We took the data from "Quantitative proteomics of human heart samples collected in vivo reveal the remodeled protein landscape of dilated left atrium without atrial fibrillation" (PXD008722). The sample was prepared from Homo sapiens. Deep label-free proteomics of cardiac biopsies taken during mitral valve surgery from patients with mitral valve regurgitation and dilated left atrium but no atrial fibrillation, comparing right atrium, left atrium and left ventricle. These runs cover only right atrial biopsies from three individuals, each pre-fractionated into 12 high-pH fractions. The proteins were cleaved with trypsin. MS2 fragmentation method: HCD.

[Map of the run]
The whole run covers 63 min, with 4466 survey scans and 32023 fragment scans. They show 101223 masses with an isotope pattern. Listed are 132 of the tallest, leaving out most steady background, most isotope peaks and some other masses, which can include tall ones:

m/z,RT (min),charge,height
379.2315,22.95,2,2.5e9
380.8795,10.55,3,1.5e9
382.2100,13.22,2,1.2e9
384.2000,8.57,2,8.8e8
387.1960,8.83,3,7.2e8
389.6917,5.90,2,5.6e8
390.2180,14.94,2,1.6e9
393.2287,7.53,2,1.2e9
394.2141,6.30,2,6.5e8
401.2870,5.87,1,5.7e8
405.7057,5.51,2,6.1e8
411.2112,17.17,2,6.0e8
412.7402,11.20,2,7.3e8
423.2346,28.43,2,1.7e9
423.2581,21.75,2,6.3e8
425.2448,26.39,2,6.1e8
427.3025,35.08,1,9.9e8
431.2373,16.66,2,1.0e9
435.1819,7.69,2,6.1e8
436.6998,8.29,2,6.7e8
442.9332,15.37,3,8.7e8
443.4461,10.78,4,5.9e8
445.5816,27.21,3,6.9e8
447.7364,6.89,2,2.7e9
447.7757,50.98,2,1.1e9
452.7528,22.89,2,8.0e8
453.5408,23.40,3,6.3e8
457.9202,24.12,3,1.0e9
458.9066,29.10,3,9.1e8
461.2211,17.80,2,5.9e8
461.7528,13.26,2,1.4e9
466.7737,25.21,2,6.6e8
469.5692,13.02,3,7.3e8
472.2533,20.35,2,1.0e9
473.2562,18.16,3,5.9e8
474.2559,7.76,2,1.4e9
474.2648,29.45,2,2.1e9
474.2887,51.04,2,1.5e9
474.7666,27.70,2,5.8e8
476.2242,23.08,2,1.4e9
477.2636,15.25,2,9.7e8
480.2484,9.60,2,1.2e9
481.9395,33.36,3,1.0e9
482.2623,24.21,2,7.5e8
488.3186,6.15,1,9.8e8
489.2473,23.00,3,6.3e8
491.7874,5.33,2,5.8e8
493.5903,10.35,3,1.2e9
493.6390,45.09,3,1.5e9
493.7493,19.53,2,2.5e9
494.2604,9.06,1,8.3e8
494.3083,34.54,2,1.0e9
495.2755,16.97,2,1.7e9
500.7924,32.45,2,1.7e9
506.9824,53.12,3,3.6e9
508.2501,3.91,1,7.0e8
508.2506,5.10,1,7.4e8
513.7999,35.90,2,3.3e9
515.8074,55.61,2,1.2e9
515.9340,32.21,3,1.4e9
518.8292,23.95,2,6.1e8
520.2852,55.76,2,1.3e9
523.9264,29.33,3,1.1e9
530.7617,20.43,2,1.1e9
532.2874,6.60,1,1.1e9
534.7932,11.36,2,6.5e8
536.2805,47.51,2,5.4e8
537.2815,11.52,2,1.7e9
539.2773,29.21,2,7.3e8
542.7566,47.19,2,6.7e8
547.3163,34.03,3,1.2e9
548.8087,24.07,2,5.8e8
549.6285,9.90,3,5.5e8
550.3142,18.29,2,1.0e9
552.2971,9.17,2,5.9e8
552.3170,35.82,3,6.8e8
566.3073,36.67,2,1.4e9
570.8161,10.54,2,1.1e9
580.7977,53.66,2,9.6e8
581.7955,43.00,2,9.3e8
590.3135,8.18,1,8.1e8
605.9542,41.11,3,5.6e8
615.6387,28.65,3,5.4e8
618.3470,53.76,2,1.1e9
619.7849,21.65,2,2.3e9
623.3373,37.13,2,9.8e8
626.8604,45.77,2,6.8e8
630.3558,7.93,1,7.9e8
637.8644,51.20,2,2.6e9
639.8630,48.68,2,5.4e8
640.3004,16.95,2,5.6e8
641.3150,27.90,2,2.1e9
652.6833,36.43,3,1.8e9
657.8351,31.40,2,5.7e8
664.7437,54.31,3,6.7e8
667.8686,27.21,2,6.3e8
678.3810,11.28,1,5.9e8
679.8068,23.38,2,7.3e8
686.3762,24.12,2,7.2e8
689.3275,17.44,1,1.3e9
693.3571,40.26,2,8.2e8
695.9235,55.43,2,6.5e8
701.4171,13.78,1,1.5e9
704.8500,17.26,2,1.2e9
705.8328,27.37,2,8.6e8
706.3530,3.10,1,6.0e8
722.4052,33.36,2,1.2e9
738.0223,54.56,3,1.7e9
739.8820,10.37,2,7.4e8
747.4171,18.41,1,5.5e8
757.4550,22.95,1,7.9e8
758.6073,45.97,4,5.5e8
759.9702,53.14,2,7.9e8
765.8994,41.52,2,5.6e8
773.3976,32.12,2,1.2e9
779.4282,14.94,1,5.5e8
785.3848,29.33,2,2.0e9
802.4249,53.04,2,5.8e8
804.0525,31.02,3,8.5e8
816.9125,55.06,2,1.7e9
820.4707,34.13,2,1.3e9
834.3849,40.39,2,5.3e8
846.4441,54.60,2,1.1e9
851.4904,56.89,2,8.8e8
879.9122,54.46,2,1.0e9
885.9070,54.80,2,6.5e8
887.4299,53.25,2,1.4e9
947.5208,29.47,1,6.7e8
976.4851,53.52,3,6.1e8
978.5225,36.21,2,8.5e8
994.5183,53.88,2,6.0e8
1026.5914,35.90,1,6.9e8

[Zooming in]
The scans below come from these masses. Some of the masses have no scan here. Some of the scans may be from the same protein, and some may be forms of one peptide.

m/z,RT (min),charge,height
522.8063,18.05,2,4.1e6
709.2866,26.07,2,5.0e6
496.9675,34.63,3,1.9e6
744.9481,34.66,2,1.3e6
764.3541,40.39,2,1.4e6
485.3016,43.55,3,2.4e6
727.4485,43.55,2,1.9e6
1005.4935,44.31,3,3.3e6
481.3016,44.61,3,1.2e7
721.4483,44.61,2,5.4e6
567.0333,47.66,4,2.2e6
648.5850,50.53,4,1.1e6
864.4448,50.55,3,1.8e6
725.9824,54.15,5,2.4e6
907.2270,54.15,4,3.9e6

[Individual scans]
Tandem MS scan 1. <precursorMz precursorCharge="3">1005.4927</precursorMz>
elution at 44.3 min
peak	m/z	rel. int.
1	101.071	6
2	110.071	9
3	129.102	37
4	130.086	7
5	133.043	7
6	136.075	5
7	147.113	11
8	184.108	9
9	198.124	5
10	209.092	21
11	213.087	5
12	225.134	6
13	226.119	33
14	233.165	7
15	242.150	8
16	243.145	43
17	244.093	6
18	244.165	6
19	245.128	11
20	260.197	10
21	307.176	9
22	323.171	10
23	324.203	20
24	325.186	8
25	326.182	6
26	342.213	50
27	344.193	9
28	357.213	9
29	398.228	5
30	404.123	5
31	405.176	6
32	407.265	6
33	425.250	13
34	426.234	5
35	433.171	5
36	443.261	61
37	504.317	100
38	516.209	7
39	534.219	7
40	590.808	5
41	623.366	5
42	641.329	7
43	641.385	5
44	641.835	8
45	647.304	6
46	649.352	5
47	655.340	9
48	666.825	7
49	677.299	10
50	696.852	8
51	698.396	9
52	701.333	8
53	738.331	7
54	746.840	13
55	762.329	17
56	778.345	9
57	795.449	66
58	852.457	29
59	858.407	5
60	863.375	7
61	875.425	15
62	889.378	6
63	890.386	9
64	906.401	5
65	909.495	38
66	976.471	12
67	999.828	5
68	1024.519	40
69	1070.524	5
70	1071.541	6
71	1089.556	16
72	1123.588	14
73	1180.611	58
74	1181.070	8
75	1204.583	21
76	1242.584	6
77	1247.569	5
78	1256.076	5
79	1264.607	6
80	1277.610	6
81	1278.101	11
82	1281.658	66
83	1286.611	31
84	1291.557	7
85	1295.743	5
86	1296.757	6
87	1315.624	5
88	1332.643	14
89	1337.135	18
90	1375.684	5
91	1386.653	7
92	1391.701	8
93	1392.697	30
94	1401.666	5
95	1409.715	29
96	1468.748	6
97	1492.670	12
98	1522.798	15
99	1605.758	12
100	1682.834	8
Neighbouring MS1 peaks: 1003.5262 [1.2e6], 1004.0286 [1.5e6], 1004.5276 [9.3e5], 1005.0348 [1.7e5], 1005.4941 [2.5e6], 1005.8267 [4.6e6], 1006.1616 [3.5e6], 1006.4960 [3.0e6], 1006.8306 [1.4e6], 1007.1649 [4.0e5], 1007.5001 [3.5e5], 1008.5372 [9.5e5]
Potential peptides:
- NKVTPN(+0.98)GYTLDQC(+57.02)IQTGVDNPGHPFIK, probability 0.95
Ion assignments:
101.071	imm. Q
110.071	imm. H
129.102	y1-H2O
130.086	y1-NH3
133.043	imm. C(cam)
136.075	imm. Y
147.113	y1
213.087	int(PN(+0.98))
225.134	b2-H2O
226.119	b2-NH3
242.150	int(IQ)
243.145	b2
244.093	int(DQ)
245.128	int(PF)
260.197	y2
324.203	b3-H2O
325.186	b3-NH3
342.213	b3
398.228	y7(2+)
404.123	int(DQC(+57.02))
407.265	y3
425.250	b4-H2O
426.234	b4-NH3
433.171	int(PN(+0.98)GY)
443.261	b4
504.317	y4
534.219	int(PN(+0.98)GYT)
590.808	y11(2+)
641.329	y12(2+)
641.835	y12(2+)+i
647.304	int(PN(+0.98)GYTL)
655.340	b6
666.825	b12(2+)
696.852	y13-NH3(2+)
698.396	y6
738.331	b13-NH3(2+)
746.840	b13(2+)
795.449	y7
875.425	b8
909.495	y8
976.471	b9
1024.519	y9
1070.524	y19(2+)
1071.541	b10-H2O
1089.556	b10
1123.588	y10
1180.611	y11
1204.583	b11
1247.569	b23-NH3(2+)
1256.076	b23(2+)
1277.610	y23-H2O(2+)
1278.101	y23-NH3(2+)
1281.658	y12
1286.611	y23(2+)
1315.624	b12-NH3
1332.643	b12
1337.135	y24(2+)
1391.701	y13-H2O
1392.697	y13-NH3
1409.715	y13
1492.670	b13
1522.798	y14
1605.758	b14
1682.834	y15

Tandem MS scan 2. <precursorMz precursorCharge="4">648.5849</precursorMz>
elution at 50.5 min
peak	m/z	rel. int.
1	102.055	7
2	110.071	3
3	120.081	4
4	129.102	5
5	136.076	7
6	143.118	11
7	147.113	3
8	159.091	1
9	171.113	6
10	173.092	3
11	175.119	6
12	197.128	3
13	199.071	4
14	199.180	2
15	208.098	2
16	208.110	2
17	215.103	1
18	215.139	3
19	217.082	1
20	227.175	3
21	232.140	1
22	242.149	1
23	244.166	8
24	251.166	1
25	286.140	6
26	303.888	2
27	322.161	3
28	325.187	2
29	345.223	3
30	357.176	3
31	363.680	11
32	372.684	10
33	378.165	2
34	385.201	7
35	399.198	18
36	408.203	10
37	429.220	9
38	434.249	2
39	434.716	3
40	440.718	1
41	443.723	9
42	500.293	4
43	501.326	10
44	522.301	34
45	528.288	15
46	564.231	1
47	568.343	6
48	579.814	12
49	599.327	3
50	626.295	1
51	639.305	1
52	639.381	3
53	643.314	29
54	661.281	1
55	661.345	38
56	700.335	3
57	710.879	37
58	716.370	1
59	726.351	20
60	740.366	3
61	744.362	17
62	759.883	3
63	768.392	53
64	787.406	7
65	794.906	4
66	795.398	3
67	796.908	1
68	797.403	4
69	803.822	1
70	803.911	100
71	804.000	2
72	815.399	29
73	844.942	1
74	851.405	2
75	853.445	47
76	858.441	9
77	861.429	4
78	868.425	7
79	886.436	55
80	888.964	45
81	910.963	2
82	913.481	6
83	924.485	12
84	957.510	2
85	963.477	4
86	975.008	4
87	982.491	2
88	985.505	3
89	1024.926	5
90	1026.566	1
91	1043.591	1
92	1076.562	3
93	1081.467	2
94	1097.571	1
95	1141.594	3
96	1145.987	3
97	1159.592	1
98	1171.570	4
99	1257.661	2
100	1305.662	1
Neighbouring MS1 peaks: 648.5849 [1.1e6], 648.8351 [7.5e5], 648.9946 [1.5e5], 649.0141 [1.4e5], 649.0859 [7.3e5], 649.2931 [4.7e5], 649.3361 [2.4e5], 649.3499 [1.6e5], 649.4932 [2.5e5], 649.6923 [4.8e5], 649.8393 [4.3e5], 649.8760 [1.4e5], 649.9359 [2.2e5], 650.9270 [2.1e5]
Potential peptides:
- RGTGGVDTAAVADVYDISNIDRIGR, probability 0.99
Ion assignments:
136.076	imm. Y
143.118	int(AV-CO)
171.113	int(AV)
173.092	int(TA)
175.119	y1
199.071	int(DT-H2O)
215.103	int(VD)
217.082	int(DT)
232.140	y2
242.149	int(AAV)
251.166	y4(2+)
286.140	int(VAD)
322.161	b7(2+)
345.223	y3
357.176	int(AVAD)
363.680	b8-H2O(2+)
372.684	b8(2+)
378.165	int(DVY)
399.198	b9-H2O(2+)
408.203	b9(2+)
429.220	b5
434.716	b10-H2O(2+)
443.723	b10(2+)
500.293	a6
501.326	y4
522.301	y9(2+)
528.288	b6
579.814	y10(2+)
599.327	y5-NH3
643.314	b7
661.345	y11(2+)
710.879	y12(2+)
716.370	a8
726.351	b8-H2O
744.362	b8
759.883	y13-NH3(2+)
768.392	y13(2+)
787.406	b23(3+)
794.906	y14-H2O(2+)
795.398	y14-NH3(2+)
803.911	y14(2+)
815.399	b9
853.445	y15(2+)
858.441	a10
868.425	b10-H2O
886.436	b10
888.964	y16(2+)
913.481	y8-NH3
924.485	y17(2+)
957.510	a11
975.008	y18(2+)
985.505	b11
1026.566	y9-NH3
1043.591	y9
1141.594	y10-NH3
1171.570	b13

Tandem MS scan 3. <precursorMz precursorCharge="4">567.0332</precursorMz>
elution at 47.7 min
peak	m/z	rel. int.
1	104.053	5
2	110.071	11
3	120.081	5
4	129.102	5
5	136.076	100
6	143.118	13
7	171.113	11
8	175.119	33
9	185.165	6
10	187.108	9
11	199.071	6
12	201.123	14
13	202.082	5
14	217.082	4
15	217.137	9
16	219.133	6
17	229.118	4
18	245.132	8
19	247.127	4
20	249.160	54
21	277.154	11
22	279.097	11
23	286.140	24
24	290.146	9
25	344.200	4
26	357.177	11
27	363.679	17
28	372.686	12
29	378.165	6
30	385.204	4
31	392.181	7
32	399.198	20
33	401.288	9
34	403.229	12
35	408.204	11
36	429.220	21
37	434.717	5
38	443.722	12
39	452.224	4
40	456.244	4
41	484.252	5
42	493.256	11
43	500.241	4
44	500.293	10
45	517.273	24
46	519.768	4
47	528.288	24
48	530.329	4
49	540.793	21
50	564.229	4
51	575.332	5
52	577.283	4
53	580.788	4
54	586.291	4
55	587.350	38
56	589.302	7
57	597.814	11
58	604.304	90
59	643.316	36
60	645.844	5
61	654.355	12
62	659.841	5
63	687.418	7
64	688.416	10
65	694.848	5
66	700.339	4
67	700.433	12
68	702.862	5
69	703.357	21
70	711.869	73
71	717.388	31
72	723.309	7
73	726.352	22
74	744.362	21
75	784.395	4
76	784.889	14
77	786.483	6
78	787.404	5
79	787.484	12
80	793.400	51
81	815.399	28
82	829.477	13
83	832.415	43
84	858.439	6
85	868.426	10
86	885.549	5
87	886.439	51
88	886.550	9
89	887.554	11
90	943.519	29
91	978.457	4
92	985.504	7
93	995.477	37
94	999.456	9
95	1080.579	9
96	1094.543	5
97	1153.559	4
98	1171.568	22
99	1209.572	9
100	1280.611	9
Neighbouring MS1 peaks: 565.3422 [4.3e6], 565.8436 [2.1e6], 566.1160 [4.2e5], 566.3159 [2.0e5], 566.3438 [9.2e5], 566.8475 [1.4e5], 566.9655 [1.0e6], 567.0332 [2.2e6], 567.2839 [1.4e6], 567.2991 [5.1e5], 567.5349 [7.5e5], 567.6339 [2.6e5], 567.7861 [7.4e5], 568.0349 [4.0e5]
Against scan 2, the neutral mass is about 326.21 Da lighter. Shared peaks include scan 2's b8(2+), b9, b9(2+), b10, b10(2+), b11, b13 and y1. Shifted by that mass: scan 2's y9 to 717.388 (y6 here).
Potential peptides:
- RGTGGVDTAAVADVYDISNIDR, probability 0.99
Ion assignments:
136.076	imm. Y
143.118	int(AV-CO)
171.113	int(AV)
175.119	y1
199.071	int(DT-H2O)
201.123	int(IS)
202.082	int(SN)
217.082	int(DT)
229.118	int(DI)
279.097	int(YD)
286.140	int(VAD)
290.146	y2
357.177	int(AVAD)
363.679	b8-H2O(2+)
372.686	b8(2+)
378.165	int(DVY)
392.181	int(YDI)
399.198	b9-H2O(2+)
403.229	y3
408.204	b9(2+)
429.220	b5
434.717	b10-H2O(2+)
443.722	b10(2+)
484.252	b11-H2O(2+)
493.256	b11(2+)
500.241	y4-NH3
500.293	a6
517.273	y4
519.768	b12-H2O(2+)
528.288	b6
577.283	b13-H2O(2+)
586.291	b13(2+)
604.304	y5
643.316	b7
717.388	y6
726.352	b8-H2O
744.362	b8
787.404	a9
815.399	b9
832.415	y7
858.439	a10
868.426	b10-H2O
886.439	b10
978.457	y8-NH3
985.504	b11
995.477	y8
1094.543	y9
1153.559	b13-H2O
1171.568	b13
1209.572	y10
1280.611	y11

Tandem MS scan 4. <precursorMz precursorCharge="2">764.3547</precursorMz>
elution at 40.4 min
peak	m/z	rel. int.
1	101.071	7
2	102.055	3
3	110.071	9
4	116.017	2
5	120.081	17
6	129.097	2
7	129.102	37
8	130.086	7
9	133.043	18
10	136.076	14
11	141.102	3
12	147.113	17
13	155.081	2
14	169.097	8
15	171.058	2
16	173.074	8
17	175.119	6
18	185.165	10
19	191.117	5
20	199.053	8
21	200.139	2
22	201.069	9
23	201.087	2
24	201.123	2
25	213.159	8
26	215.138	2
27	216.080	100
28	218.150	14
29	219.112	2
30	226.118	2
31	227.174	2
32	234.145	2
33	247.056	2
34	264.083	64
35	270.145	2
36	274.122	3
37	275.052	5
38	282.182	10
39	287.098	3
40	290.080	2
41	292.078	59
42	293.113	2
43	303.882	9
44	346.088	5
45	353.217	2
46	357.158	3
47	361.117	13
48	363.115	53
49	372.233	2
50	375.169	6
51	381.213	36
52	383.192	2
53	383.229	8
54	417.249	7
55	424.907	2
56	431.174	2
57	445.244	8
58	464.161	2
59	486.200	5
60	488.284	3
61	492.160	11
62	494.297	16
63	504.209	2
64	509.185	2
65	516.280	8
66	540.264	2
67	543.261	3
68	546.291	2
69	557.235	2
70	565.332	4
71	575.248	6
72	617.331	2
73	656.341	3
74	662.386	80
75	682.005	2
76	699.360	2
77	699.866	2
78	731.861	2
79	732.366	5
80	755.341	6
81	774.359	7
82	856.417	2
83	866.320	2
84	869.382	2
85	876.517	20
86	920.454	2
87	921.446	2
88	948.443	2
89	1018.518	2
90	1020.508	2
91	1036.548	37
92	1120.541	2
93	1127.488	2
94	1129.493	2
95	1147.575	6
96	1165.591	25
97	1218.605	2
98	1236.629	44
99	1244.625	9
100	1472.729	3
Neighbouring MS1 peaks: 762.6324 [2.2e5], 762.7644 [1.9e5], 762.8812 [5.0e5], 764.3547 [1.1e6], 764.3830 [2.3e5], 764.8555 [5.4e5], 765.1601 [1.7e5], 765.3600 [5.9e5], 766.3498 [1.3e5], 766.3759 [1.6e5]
Potential peptides:
- C(+57.02)MAEC(+57.02)LTPAIYAK, probability 0.99
Ion assignments:
102.055	imm. E
129.102	y1-H2O
130.086	y1-NH3
133.043	a1
136.076	imm. Y
141.102	int(PA-CO)
147.113	y1
169.097	int(PA)
200.139	y2-H2O
201.087	int(AE)
201.123	y2-NH3
215.138	int(LT)
218.150	y2
264.083	a2
270.145	int(TPA)
274.122	int(C(+57.02)L)
282.182	int(PAI)
290.080	int(EC(+57.02))
292.078	b2
357.158	int(C(+57.02)LT-H2O)
361.117	int(AEC(+57.02))
363.115	b3
375.169	int(C(+57.02)LT)
381.213	y3
383.229	int(LTPA)
445.244	int(PAIY)
464.161	a4
492.160	b4
494.297	y4
504.209	int(EC(+57.02)LT)
516.280	int(PAIYA)
565.332	y5
662.386	y6
755.341	prec-H2O(2+)
866.320	b7
876.517	y8
1036.548	y9
1129.493	b10-H2O
1147.575	y10-H2O
1165.591	y10
1236.629	y11

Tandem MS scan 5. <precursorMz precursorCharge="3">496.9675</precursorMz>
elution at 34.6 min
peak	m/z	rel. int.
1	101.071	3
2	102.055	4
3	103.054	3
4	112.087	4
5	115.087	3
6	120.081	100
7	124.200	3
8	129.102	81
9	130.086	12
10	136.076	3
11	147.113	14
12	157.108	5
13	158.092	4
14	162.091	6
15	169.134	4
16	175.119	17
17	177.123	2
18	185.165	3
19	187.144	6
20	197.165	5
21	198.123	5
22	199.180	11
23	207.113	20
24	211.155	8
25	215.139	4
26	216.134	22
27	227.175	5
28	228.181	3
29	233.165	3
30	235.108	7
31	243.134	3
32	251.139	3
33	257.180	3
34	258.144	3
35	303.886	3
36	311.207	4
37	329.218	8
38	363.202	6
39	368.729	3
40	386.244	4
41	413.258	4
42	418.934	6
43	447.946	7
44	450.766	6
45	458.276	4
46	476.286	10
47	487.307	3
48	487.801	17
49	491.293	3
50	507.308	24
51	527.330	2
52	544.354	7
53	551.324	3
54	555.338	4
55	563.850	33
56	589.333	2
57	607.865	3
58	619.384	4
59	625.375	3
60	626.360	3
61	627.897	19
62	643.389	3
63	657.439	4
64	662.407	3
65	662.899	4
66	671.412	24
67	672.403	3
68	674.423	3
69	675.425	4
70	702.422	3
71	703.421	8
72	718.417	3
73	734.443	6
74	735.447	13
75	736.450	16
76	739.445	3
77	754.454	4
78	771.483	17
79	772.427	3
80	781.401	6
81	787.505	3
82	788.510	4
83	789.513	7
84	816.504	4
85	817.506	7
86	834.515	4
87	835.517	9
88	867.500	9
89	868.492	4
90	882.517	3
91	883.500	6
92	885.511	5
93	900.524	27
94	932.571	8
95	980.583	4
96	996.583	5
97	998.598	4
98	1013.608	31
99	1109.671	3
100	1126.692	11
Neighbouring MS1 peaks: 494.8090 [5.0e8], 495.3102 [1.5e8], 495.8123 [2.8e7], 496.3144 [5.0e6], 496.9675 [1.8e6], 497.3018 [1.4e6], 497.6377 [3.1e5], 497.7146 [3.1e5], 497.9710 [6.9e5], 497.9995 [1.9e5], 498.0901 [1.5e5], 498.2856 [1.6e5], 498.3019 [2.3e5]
Potential peptides:
- FSKILENLRLQK, probability 0.99
Ion assignments:
101.071	imm. Q
102.055	imm. E
112.087	imm. R-NH3
120.081	imm. F
129.102	y1-H2O
130.086	y1-NH3
147.113	y1
198.123	int(SK-H2O)
199.180	int(IL-CO)
207.113	a2
215.139	int(LE-CO)
216.134	int(SK)
227.175	int(IL)
235.108	b2
243.134	int(LE)
258.144	y2-NH3
311.207	int(SKI-H2O)
329.218	int(SKI)
363.202	b3
386.244	y6(2+)
418.934	y10(3+)
447.946	y11(3+)
450.766	y7(2+)
458.276	b4-H2O
476.286	b4
491.293	prec-NH3(3+)
507.308	y8(2+)
527.330	y4-NH3
544.354	y4
551.324	b9(2+)
555.338	y9-NH3(2+)
563.850	y9(2+)
607.865	b10(2+)
619.384	y10-NH3(2+)
627.897	y10(2+)
657.439	y5
662.407	y11-H2O(2+)
671.412	y11(2+)
718.417	b6
754.454	y6-NH3
771.483	y6
882.517	y7-H2O
883.500	y7-NH3
900.524	y7
996.583	y8-NH3
1013.608	y8
1109.671	y9-NH3
1126.692	y9

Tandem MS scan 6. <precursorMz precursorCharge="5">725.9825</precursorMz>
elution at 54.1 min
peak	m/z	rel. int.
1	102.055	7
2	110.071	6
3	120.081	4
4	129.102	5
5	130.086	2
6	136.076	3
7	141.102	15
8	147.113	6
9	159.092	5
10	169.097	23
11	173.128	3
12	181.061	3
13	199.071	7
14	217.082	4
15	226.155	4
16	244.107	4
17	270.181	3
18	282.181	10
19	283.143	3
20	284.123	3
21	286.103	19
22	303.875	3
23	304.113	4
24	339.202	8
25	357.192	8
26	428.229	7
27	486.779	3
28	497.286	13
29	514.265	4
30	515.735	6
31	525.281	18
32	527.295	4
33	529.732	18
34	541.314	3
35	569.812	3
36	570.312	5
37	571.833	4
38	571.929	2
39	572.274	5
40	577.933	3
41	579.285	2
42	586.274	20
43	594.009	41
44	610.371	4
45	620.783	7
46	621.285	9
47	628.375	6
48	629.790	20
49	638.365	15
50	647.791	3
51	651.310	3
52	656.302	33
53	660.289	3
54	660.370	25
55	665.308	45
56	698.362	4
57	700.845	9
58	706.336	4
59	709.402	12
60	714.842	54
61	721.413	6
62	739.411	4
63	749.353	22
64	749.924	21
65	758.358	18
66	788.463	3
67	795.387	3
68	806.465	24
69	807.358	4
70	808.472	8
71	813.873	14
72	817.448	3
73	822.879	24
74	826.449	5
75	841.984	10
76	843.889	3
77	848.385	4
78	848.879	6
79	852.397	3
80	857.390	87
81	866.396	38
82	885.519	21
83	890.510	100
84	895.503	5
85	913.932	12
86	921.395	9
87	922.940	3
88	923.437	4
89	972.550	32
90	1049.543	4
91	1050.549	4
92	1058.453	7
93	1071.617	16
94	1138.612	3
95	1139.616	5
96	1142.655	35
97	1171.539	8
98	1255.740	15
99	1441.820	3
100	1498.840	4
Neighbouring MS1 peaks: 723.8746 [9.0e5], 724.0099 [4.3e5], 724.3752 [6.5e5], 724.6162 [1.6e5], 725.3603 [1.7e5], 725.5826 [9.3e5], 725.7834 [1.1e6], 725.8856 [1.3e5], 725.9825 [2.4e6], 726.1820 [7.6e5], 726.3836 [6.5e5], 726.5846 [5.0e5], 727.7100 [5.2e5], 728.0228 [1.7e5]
Potential peptides:
- NRGSNMFNHLSAVSESIPALGWIAVSPKPGPYVK isolated at M+2, probability 0.99
Ion assignments:
102.055	imm. E
110.071	imm. H
120.081	imm. F
129.102	y1-H2O
130.086	y1-NH3
136.076	imm. Y
141.102	int(PA-CO)
147.113	y1
159.092	imm. W
169.097	int(PA)
199.071	int(SE-H2O)
217.082	int(SE)
226.155	int(PK)
244.107	int(GW)
282.181	int(IPA)
286.103	int(SES-H2O)
304.113	int(SES)
339.202	int(PALG)
357.192	int(LGW)
428.229	int(ALGW)
486.779	y9(2+)
514.265	int(PGPYV)
525.281	int(PALGW)
529.732	b9(2+)
571.833	y11(2+)
577.933	b16(3+)
586.274	b10(2+)
594.009	y17(3+)
620.783	b11-H2O(2+)
621.285	b11-H2O(2+)+i
628.375	y12(2+)
629.790	b11(2+)
638.365	int(PALGWI)
656.302	b12-H2O(2+)
660.289	b6
660.370	y6
665.308	b12(2+)
706.336	b13-NH3(2+)
714.842	b13(2+)
721.413	y13(2+)
749.353	b14-H2O(2+)
749.924	y14(2+)
758.358	b14(2+)
788.463	y7
806.465	y15(2+)
807.358	b7
813.873	b15-H2O(2+)
822.879	b15(2+)
841.984	y16(2+)
857.390	b16-H2O(2+)
866.396	b16(2+)
885.519	y8
890.510	y17(2+)
913.932	b17-H2O(2+)
921.395	b8
922.940	b17(2+)
923.437	b17(2+)+i
972.550	y9
1058.453	b9
1071.617	y10
1139.616	y22-NH3(2+)
1142.655	y11
1171.539	b10
1255.740	y12
1441.820	y13
1498.840	y14

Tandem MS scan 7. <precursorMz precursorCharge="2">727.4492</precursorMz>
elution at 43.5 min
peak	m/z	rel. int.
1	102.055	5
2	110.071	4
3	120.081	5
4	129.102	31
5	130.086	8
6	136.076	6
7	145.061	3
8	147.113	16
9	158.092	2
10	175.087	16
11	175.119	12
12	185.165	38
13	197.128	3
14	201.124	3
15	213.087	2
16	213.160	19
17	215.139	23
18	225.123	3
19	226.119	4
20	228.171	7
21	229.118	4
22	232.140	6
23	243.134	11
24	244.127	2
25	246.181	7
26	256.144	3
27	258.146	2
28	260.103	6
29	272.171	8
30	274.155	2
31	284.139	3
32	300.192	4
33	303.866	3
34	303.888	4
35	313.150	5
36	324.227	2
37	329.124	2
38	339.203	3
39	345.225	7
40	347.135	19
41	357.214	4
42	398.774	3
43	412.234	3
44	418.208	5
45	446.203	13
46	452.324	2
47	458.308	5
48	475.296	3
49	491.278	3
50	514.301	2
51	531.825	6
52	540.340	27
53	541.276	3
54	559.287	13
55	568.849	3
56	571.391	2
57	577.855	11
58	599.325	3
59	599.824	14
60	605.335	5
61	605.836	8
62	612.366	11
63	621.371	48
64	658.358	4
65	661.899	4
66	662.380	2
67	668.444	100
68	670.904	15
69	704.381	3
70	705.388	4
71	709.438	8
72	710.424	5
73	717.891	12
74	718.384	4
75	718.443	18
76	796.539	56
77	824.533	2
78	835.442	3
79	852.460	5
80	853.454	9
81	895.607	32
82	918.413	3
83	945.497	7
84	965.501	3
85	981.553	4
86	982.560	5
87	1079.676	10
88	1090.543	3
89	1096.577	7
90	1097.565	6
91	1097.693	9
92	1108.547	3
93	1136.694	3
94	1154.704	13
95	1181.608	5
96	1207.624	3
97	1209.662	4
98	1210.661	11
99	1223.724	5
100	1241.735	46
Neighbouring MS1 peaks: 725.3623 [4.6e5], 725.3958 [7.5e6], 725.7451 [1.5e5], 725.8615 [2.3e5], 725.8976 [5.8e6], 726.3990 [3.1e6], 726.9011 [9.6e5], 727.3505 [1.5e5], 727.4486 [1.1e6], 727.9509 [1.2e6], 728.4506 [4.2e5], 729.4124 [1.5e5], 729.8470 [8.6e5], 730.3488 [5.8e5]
Potential peptides:
- LVSGW(+15.99)VKPIIIGR, probability 0.90
Ion assignments:
145.061	int(SG)
158.092	y1-NH3
175.119	y1
185.165	a2
213.160	b2
226.119	int(VSG-H2O)
228.171	int(VK)
232.140	y2
244.127	int(VSG)
260.103	int(GW(+15.99))
300.192	b3
324.227	int(PII)
329.124	int(SGW(+15.99)-H2O)
339.203	b4-H2O
345.225	y3
347.135	int(SGW(+15.99))
357.214	b4
398.774	y7(2+)
446.203	int(VSGW(+15.99))
452.324	int(KPII)
458.308	y4
541.276	b5-H2O
559.287	b5
571.391	y5
577.855	y10(2+)
612.366	y11-H2O(2+)
621.371	y11(2+)
658.358	b6
661.899	y12-H2O(2+)
668.444	y6
670.904	y12(2+)
718.443	prec-H2O(2+)
796.539	y7
895.607	y8
1154.704	y10
1223.724	y11-H2O
1241.735	y11

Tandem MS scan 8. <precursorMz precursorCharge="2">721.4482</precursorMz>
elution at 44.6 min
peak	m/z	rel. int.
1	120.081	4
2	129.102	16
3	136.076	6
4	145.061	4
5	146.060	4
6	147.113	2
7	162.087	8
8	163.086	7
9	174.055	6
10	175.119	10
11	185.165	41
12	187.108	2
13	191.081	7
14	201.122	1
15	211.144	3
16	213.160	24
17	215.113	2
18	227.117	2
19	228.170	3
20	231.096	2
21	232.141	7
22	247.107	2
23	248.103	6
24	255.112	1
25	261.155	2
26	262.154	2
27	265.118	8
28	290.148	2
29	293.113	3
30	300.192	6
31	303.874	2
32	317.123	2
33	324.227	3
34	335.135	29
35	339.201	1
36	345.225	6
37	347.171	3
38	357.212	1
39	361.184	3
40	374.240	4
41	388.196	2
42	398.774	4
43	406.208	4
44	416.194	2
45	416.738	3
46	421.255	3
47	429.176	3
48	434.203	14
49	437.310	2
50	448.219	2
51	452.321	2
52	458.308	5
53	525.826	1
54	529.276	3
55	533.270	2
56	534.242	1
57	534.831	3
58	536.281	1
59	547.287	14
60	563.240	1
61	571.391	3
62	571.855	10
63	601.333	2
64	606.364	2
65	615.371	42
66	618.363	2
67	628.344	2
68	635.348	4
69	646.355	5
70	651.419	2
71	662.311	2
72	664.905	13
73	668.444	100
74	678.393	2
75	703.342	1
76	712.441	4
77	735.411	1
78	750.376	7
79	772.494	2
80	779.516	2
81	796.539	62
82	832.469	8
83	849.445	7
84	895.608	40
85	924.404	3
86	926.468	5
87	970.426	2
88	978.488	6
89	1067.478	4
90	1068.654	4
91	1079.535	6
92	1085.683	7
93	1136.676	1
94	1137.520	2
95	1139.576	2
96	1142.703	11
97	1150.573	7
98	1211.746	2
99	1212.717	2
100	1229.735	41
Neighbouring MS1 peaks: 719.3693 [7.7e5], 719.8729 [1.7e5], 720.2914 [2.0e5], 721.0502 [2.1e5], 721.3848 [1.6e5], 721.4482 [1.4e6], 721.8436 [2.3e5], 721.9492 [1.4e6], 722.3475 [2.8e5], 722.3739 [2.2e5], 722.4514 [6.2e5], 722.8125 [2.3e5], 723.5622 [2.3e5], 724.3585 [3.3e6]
Against scan 7, this peptide measures about 12.00 Da lighter. The peaks in common include scan 7's y2, y3, y4, y5, y6, y7, y7(2+) and y8. Moved by the same mass, divided by the ion's charge: that scan's b5 to 547.287, b6 to 646.355, y10 to 1142.703, y10(2+) to 571.855, y11 to 1229.735.
Potential peptides:
- LVSGW(+3.99)VKPIIIGR, probability 0.90
Ion assignments:
145.061	int(SG)
175.119	y1
185.165	a2
187.108	int(VS)
211.144	int(PI)
213.160	b2
215.113	y2-NH3
228.170	int(VK)
232.141	y2
248.103	int(GW(+3.99))
262.154	int(W(+3.99)V-CO)
290.148	int(W(+3.99)V)
300.192	b3
317.123	int(SGW(+3.99)-H2O)
324.227	int(PII)
335.135	int(SGW(+3.99))
339.201	b4-H2O
345.225	y3
347.171	int(GW(+3.99)V)
357.212	b4
398.774	y7(2+)
434.203	int(VSGW(+3.99))
437.310	int(PIII)
452.321	int(KPII)
458.308	y4
529.276	b5-H2O
534.831	y9-NH3(2+)
547.287	b5
571.391	y5
571.855	y10(2+)
606.364	y11-H2O(2+)
615.371	y11(2+)
618.363	a6
628.344	b6-H2O
646.355	b6
651.419	y6-NH3
664.905	y12(2+)
668.444	y6
712.441	prec-H2O(2+)
779.516	y7-NH3
796.539	y7
895.608	y8
1068.654	y9-NH3
1085.683	y9
1142.703	y10
1212.717	y11-NH3
1229.735	y11

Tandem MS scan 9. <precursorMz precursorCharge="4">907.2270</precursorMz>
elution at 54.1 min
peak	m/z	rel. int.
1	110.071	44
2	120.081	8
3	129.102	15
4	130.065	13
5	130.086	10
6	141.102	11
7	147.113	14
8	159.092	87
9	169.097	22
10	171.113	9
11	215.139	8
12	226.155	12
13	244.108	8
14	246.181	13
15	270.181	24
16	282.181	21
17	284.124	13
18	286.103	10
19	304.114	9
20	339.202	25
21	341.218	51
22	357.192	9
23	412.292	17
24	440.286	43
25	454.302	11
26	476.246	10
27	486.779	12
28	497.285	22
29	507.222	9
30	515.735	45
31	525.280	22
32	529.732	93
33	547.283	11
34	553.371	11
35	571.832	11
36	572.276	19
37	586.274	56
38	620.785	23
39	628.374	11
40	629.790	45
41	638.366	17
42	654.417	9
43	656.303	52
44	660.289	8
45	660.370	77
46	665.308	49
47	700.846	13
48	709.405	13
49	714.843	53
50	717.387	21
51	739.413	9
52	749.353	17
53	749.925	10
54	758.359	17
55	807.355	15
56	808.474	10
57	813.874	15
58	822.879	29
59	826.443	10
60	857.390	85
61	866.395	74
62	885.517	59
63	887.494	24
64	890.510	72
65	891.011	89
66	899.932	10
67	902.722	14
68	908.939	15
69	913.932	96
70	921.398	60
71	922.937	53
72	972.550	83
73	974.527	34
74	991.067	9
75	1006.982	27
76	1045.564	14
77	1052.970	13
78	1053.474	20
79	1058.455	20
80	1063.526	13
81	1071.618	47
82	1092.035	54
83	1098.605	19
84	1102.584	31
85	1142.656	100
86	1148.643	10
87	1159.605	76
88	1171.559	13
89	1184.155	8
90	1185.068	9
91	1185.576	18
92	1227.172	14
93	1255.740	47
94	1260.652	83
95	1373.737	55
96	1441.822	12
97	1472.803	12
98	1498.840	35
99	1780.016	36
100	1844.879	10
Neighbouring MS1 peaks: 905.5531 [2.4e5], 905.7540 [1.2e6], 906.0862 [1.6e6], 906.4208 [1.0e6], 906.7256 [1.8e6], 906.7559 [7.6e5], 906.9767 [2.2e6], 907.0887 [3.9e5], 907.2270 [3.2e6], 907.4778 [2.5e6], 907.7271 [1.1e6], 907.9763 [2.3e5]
Potential peptides:
- NRGSNMFNHLSAVSESIPALGWIAVSPKPGPYVK isolated at M+2, probability 0.99
Ion assignments:
110.071	imm. H
120.081	imm. F
129.102	y1-H2O
130.086	y1-NH3
141.102	int(PA-CO)
147.113	y1
159.092	imm. W
169.097	int(PA)
171.113	int(AV)
226.155	int(PK)
244.108	int(GW)
246.181	y2
282.181	int(IPA)
286.103	int(SES-H2O)
304.114	int(SES)
339.202	int(PALG)
357.192	int(LGW)
486.779	y9(2+)
525.280	int(PALGW)
529.732	b9(2+)
571.832	y11(2+)
586.274	b10(2+)
620.785	b11-H2O(2+)
628.374	y12(2+)
629.790	b11(2+)
638.366	int(PALGWI)
656.303	b12-H2O(2+)
660.289	b6
660.370	y6
665.308	b12(2+)
714.843	b13(2+)
749.353	b14-H2O(2+)
749.925	y14(2+)
758.359	b14(2+)
807.355	b7
813.874	b15-H2O(2+)
822.879	b15(2+)
857.390	b16-H2O(2+)
866.395	b16(2+)
885.517	y8
890.510	y17(2+)
891.011	y17(2+)+i
913.932	b17-H2O(2+)
921.398	b8
922.937	b17(2+)
972.550	y9
1006.982	b19(2+)
1058.455	b9
1063.526	b20(2+)
1071.618	y10
1092.035	b21(2+)
1098.605	y21(2+)
1142.656	y11
1185.068	b22(2+)
1185.576	b22(2+)+i
1227.172	y24(2+)
1255.740	y12
1441.822	y13
1498.840	y14
1780.016	y17
1844.879	b17

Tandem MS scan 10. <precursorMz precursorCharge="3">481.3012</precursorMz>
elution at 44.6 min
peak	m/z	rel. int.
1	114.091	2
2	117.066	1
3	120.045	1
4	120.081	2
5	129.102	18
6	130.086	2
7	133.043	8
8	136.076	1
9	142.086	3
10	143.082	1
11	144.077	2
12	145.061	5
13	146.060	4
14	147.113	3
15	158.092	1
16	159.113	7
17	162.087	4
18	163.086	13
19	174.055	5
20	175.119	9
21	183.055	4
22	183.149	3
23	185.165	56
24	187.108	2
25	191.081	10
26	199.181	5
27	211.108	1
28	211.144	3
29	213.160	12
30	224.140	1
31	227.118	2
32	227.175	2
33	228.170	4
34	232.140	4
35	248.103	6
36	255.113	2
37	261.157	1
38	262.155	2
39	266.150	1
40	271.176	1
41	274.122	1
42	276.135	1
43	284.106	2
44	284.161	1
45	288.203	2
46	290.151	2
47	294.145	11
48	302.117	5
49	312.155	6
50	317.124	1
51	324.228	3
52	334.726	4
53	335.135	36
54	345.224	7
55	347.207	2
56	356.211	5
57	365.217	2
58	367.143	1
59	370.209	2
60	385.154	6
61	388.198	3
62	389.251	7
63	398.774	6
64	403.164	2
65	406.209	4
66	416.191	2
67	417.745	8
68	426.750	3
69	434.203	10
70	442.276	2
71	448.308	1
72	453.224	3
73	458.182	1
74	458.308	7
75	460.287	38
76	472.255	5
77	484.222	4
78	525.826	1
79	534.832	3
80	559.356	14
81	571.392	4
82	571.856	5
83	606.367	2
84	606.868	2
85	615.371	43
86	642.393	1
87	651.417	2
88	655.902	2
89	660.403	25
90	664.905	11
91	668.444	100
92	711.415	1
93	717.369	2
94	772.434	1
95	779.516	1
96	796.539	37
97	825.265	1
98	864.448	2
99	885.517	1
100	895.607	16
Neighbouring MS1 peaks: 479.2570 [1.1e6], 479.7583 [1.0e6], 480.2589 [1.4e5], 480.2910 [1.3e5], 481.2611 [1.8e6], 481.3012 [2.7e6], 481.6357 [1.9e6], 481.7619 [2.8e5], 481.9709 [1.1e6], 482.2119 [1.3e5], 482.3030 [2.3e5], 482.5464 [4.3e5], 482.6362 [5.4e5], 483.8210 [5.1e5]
The same neutral mass as scan 8, in a different charge state and at about the same time. The peaks in common include scan 8's y5, y6, y7, y7(2+), y8, y10(2+), y11(2+) and y12(2+).
Potential peptides:
- LVSGW(+3.99)VKPIIIGR, probability 0.90
Ion assignments:
117.066	int(SG-CO)
145.061	int(SG)
158.092	y1-NH3
159.113	int(VS-CO)
175.119	y1
183.149	int(PI-CO)
185.165	a2
187.108	int(VS)
199.181	int(II-CO)
211.144	int(PI)
213.160	b2
227.175	int(II)
228.170	int(VK)
232.140	y2
248.103	int(GW(+3.99))
262.155	int(W(+3.99)V-CO)
290.151	int(W(+3.99)V)
317.124	int(SGW(+3.99)-H2O)
324.228	int(PII)
334.726	y6(2+)
335.135	int(SGW(+3.99))
345.224	y3
398.774	y7(2+)
434.203	int(VSGW(+3.99))
448.308	y8(2+)
458.308	y4
534.832	y9-NH3(2+)
571.392	y5
571.856	y10(2+)
606.367	y11-H2O(2+)
606.868	y11-H2O(2+)+i
615.371	y11(2+)
651.417	y6-NH3
655.902	y12-H2O(2+)
664.905	y12(2+)
668.444	y6
779.516	y7-NH3
796.539	y7
895.607	y8

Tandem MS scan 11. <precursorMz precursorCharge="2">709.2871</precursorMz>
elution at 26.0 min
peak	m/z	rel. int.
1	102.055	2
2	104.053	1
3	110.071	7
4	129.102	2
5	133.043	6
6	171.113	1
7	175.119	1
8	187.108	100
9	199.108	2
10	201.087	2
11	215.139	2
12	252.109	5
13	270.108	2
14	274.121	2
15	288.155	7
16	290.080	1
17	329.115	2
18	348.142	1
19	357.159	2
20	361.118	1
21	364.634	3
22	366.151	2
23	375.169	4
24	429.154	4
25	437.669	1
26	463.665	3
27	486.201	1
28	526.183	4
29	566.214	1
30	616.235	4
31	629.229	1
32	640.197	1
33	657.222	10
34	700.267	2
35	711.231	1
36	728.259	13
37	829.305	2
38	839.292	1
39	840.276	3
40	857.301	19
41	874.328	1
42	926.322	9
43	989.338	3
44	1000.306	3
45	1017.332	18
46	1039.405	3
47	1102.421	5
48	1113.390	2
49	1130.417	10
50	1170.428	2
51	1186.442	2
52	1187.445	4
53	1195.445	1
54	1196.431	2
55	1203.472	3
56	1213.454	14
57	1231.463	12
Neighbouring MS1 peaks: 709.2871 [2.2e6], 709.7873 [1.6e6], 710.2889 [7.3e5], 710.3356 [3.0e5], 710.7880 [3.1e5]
Potential peptides:
- HNNC(+57.02)MAEC(+57.02)LTPA, probability 0.99
Ion assignments:
102.055	imm. E
104.053	imm. M
110.071	imm. H
133.043	imm. C(cam)
171.113	int(TP-CO)
187.108	y2
199.108	int(TP)
201.087	int(AE)
215.139	int(LT)
252.109	b2
274.121	int(C(+57.02)L)
288.155	y3
290.080	int(EC(+57.02))
348.142	b3-H2O
357.159	int(C(+57.02)LT-H2O)
361.118	int(AEC(+57.02))
364.634	b6(2+)
366.151	b3
375.169	int(C(+57.02)LT)
429.154	b7(2+)
526.183	b4
616.235	b10(2+)
629.229	a5
640.197	b5-NH3
657.222	b5
700.267	a6
711.231	b6-NH3
728.259	b6
829.305	a7
839.292	b7-H2O
840.276	b7-NH3
857.301	b7
989.338	a8
1000.306	b8-NH3
1017.332	b8
1102.421	a9
1113.390	b9-NH3
1130.417	b9
1203.472	a10
1213.454	b10-H2O
1231.463	b10

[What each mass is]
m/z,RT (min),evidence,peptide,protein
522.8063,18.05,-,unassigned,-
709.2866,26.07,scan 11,HNNC(+57.02)MAEC(+57.02)LTPA,CKMT2
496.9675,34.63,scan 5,FSKILENLRLQK,CKMT2
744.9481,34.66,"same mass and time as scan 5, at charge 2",FSKILENLRLQK,CKMT2
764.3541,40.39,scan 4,C(+57.02)MAEC(+57.02)LTPAIYAK,CKMT2
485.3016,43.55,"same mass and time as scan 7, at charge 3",LVSGW(+15.99)VKPIIIGR,IDH1
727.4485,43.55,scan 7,LVSGW(+15.99)VKPIIIGR,IDH1
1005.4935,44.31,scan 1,NKVTPN(+0.98)GYTLDQC(+57.02)IQTGVDNPGHPFIK,CKMT2
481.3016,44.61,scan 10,LVSGW(+3.99)VKPIIIGR,IDH1
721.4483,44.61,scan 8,LVSGW(+3.99)VKPIIIGR,IDH1
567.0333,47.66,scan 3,RGTGGVDTAAVADVYDISNIDR,CKMT2
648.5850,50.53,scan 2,RGTGGVDTAAVADVYDISNIDRIGR,CKMT2
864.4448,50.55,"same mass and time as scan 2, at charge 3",RGTGGVDTAAVADVYDISNIDRIGR,CKMT2
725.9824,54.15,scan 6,NRGSNMFNHLSAVSESIPALGWIAVSPKPGPYVK isolated at M+2,CAP2
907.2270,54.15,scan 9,NRGSNMFNHLSAVSESIPALGWIAVSPKPGPYVK isolated at M+2,CAP2

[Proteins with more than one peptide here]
- Scans 1, 2, 3, 4, 5 and 11: 6 peptides of Creatine kinase S-type, mitochondrial (CKMT2, P17540). These scans cover residues 60-75, 78-104 and 342-378 of its 419 residues.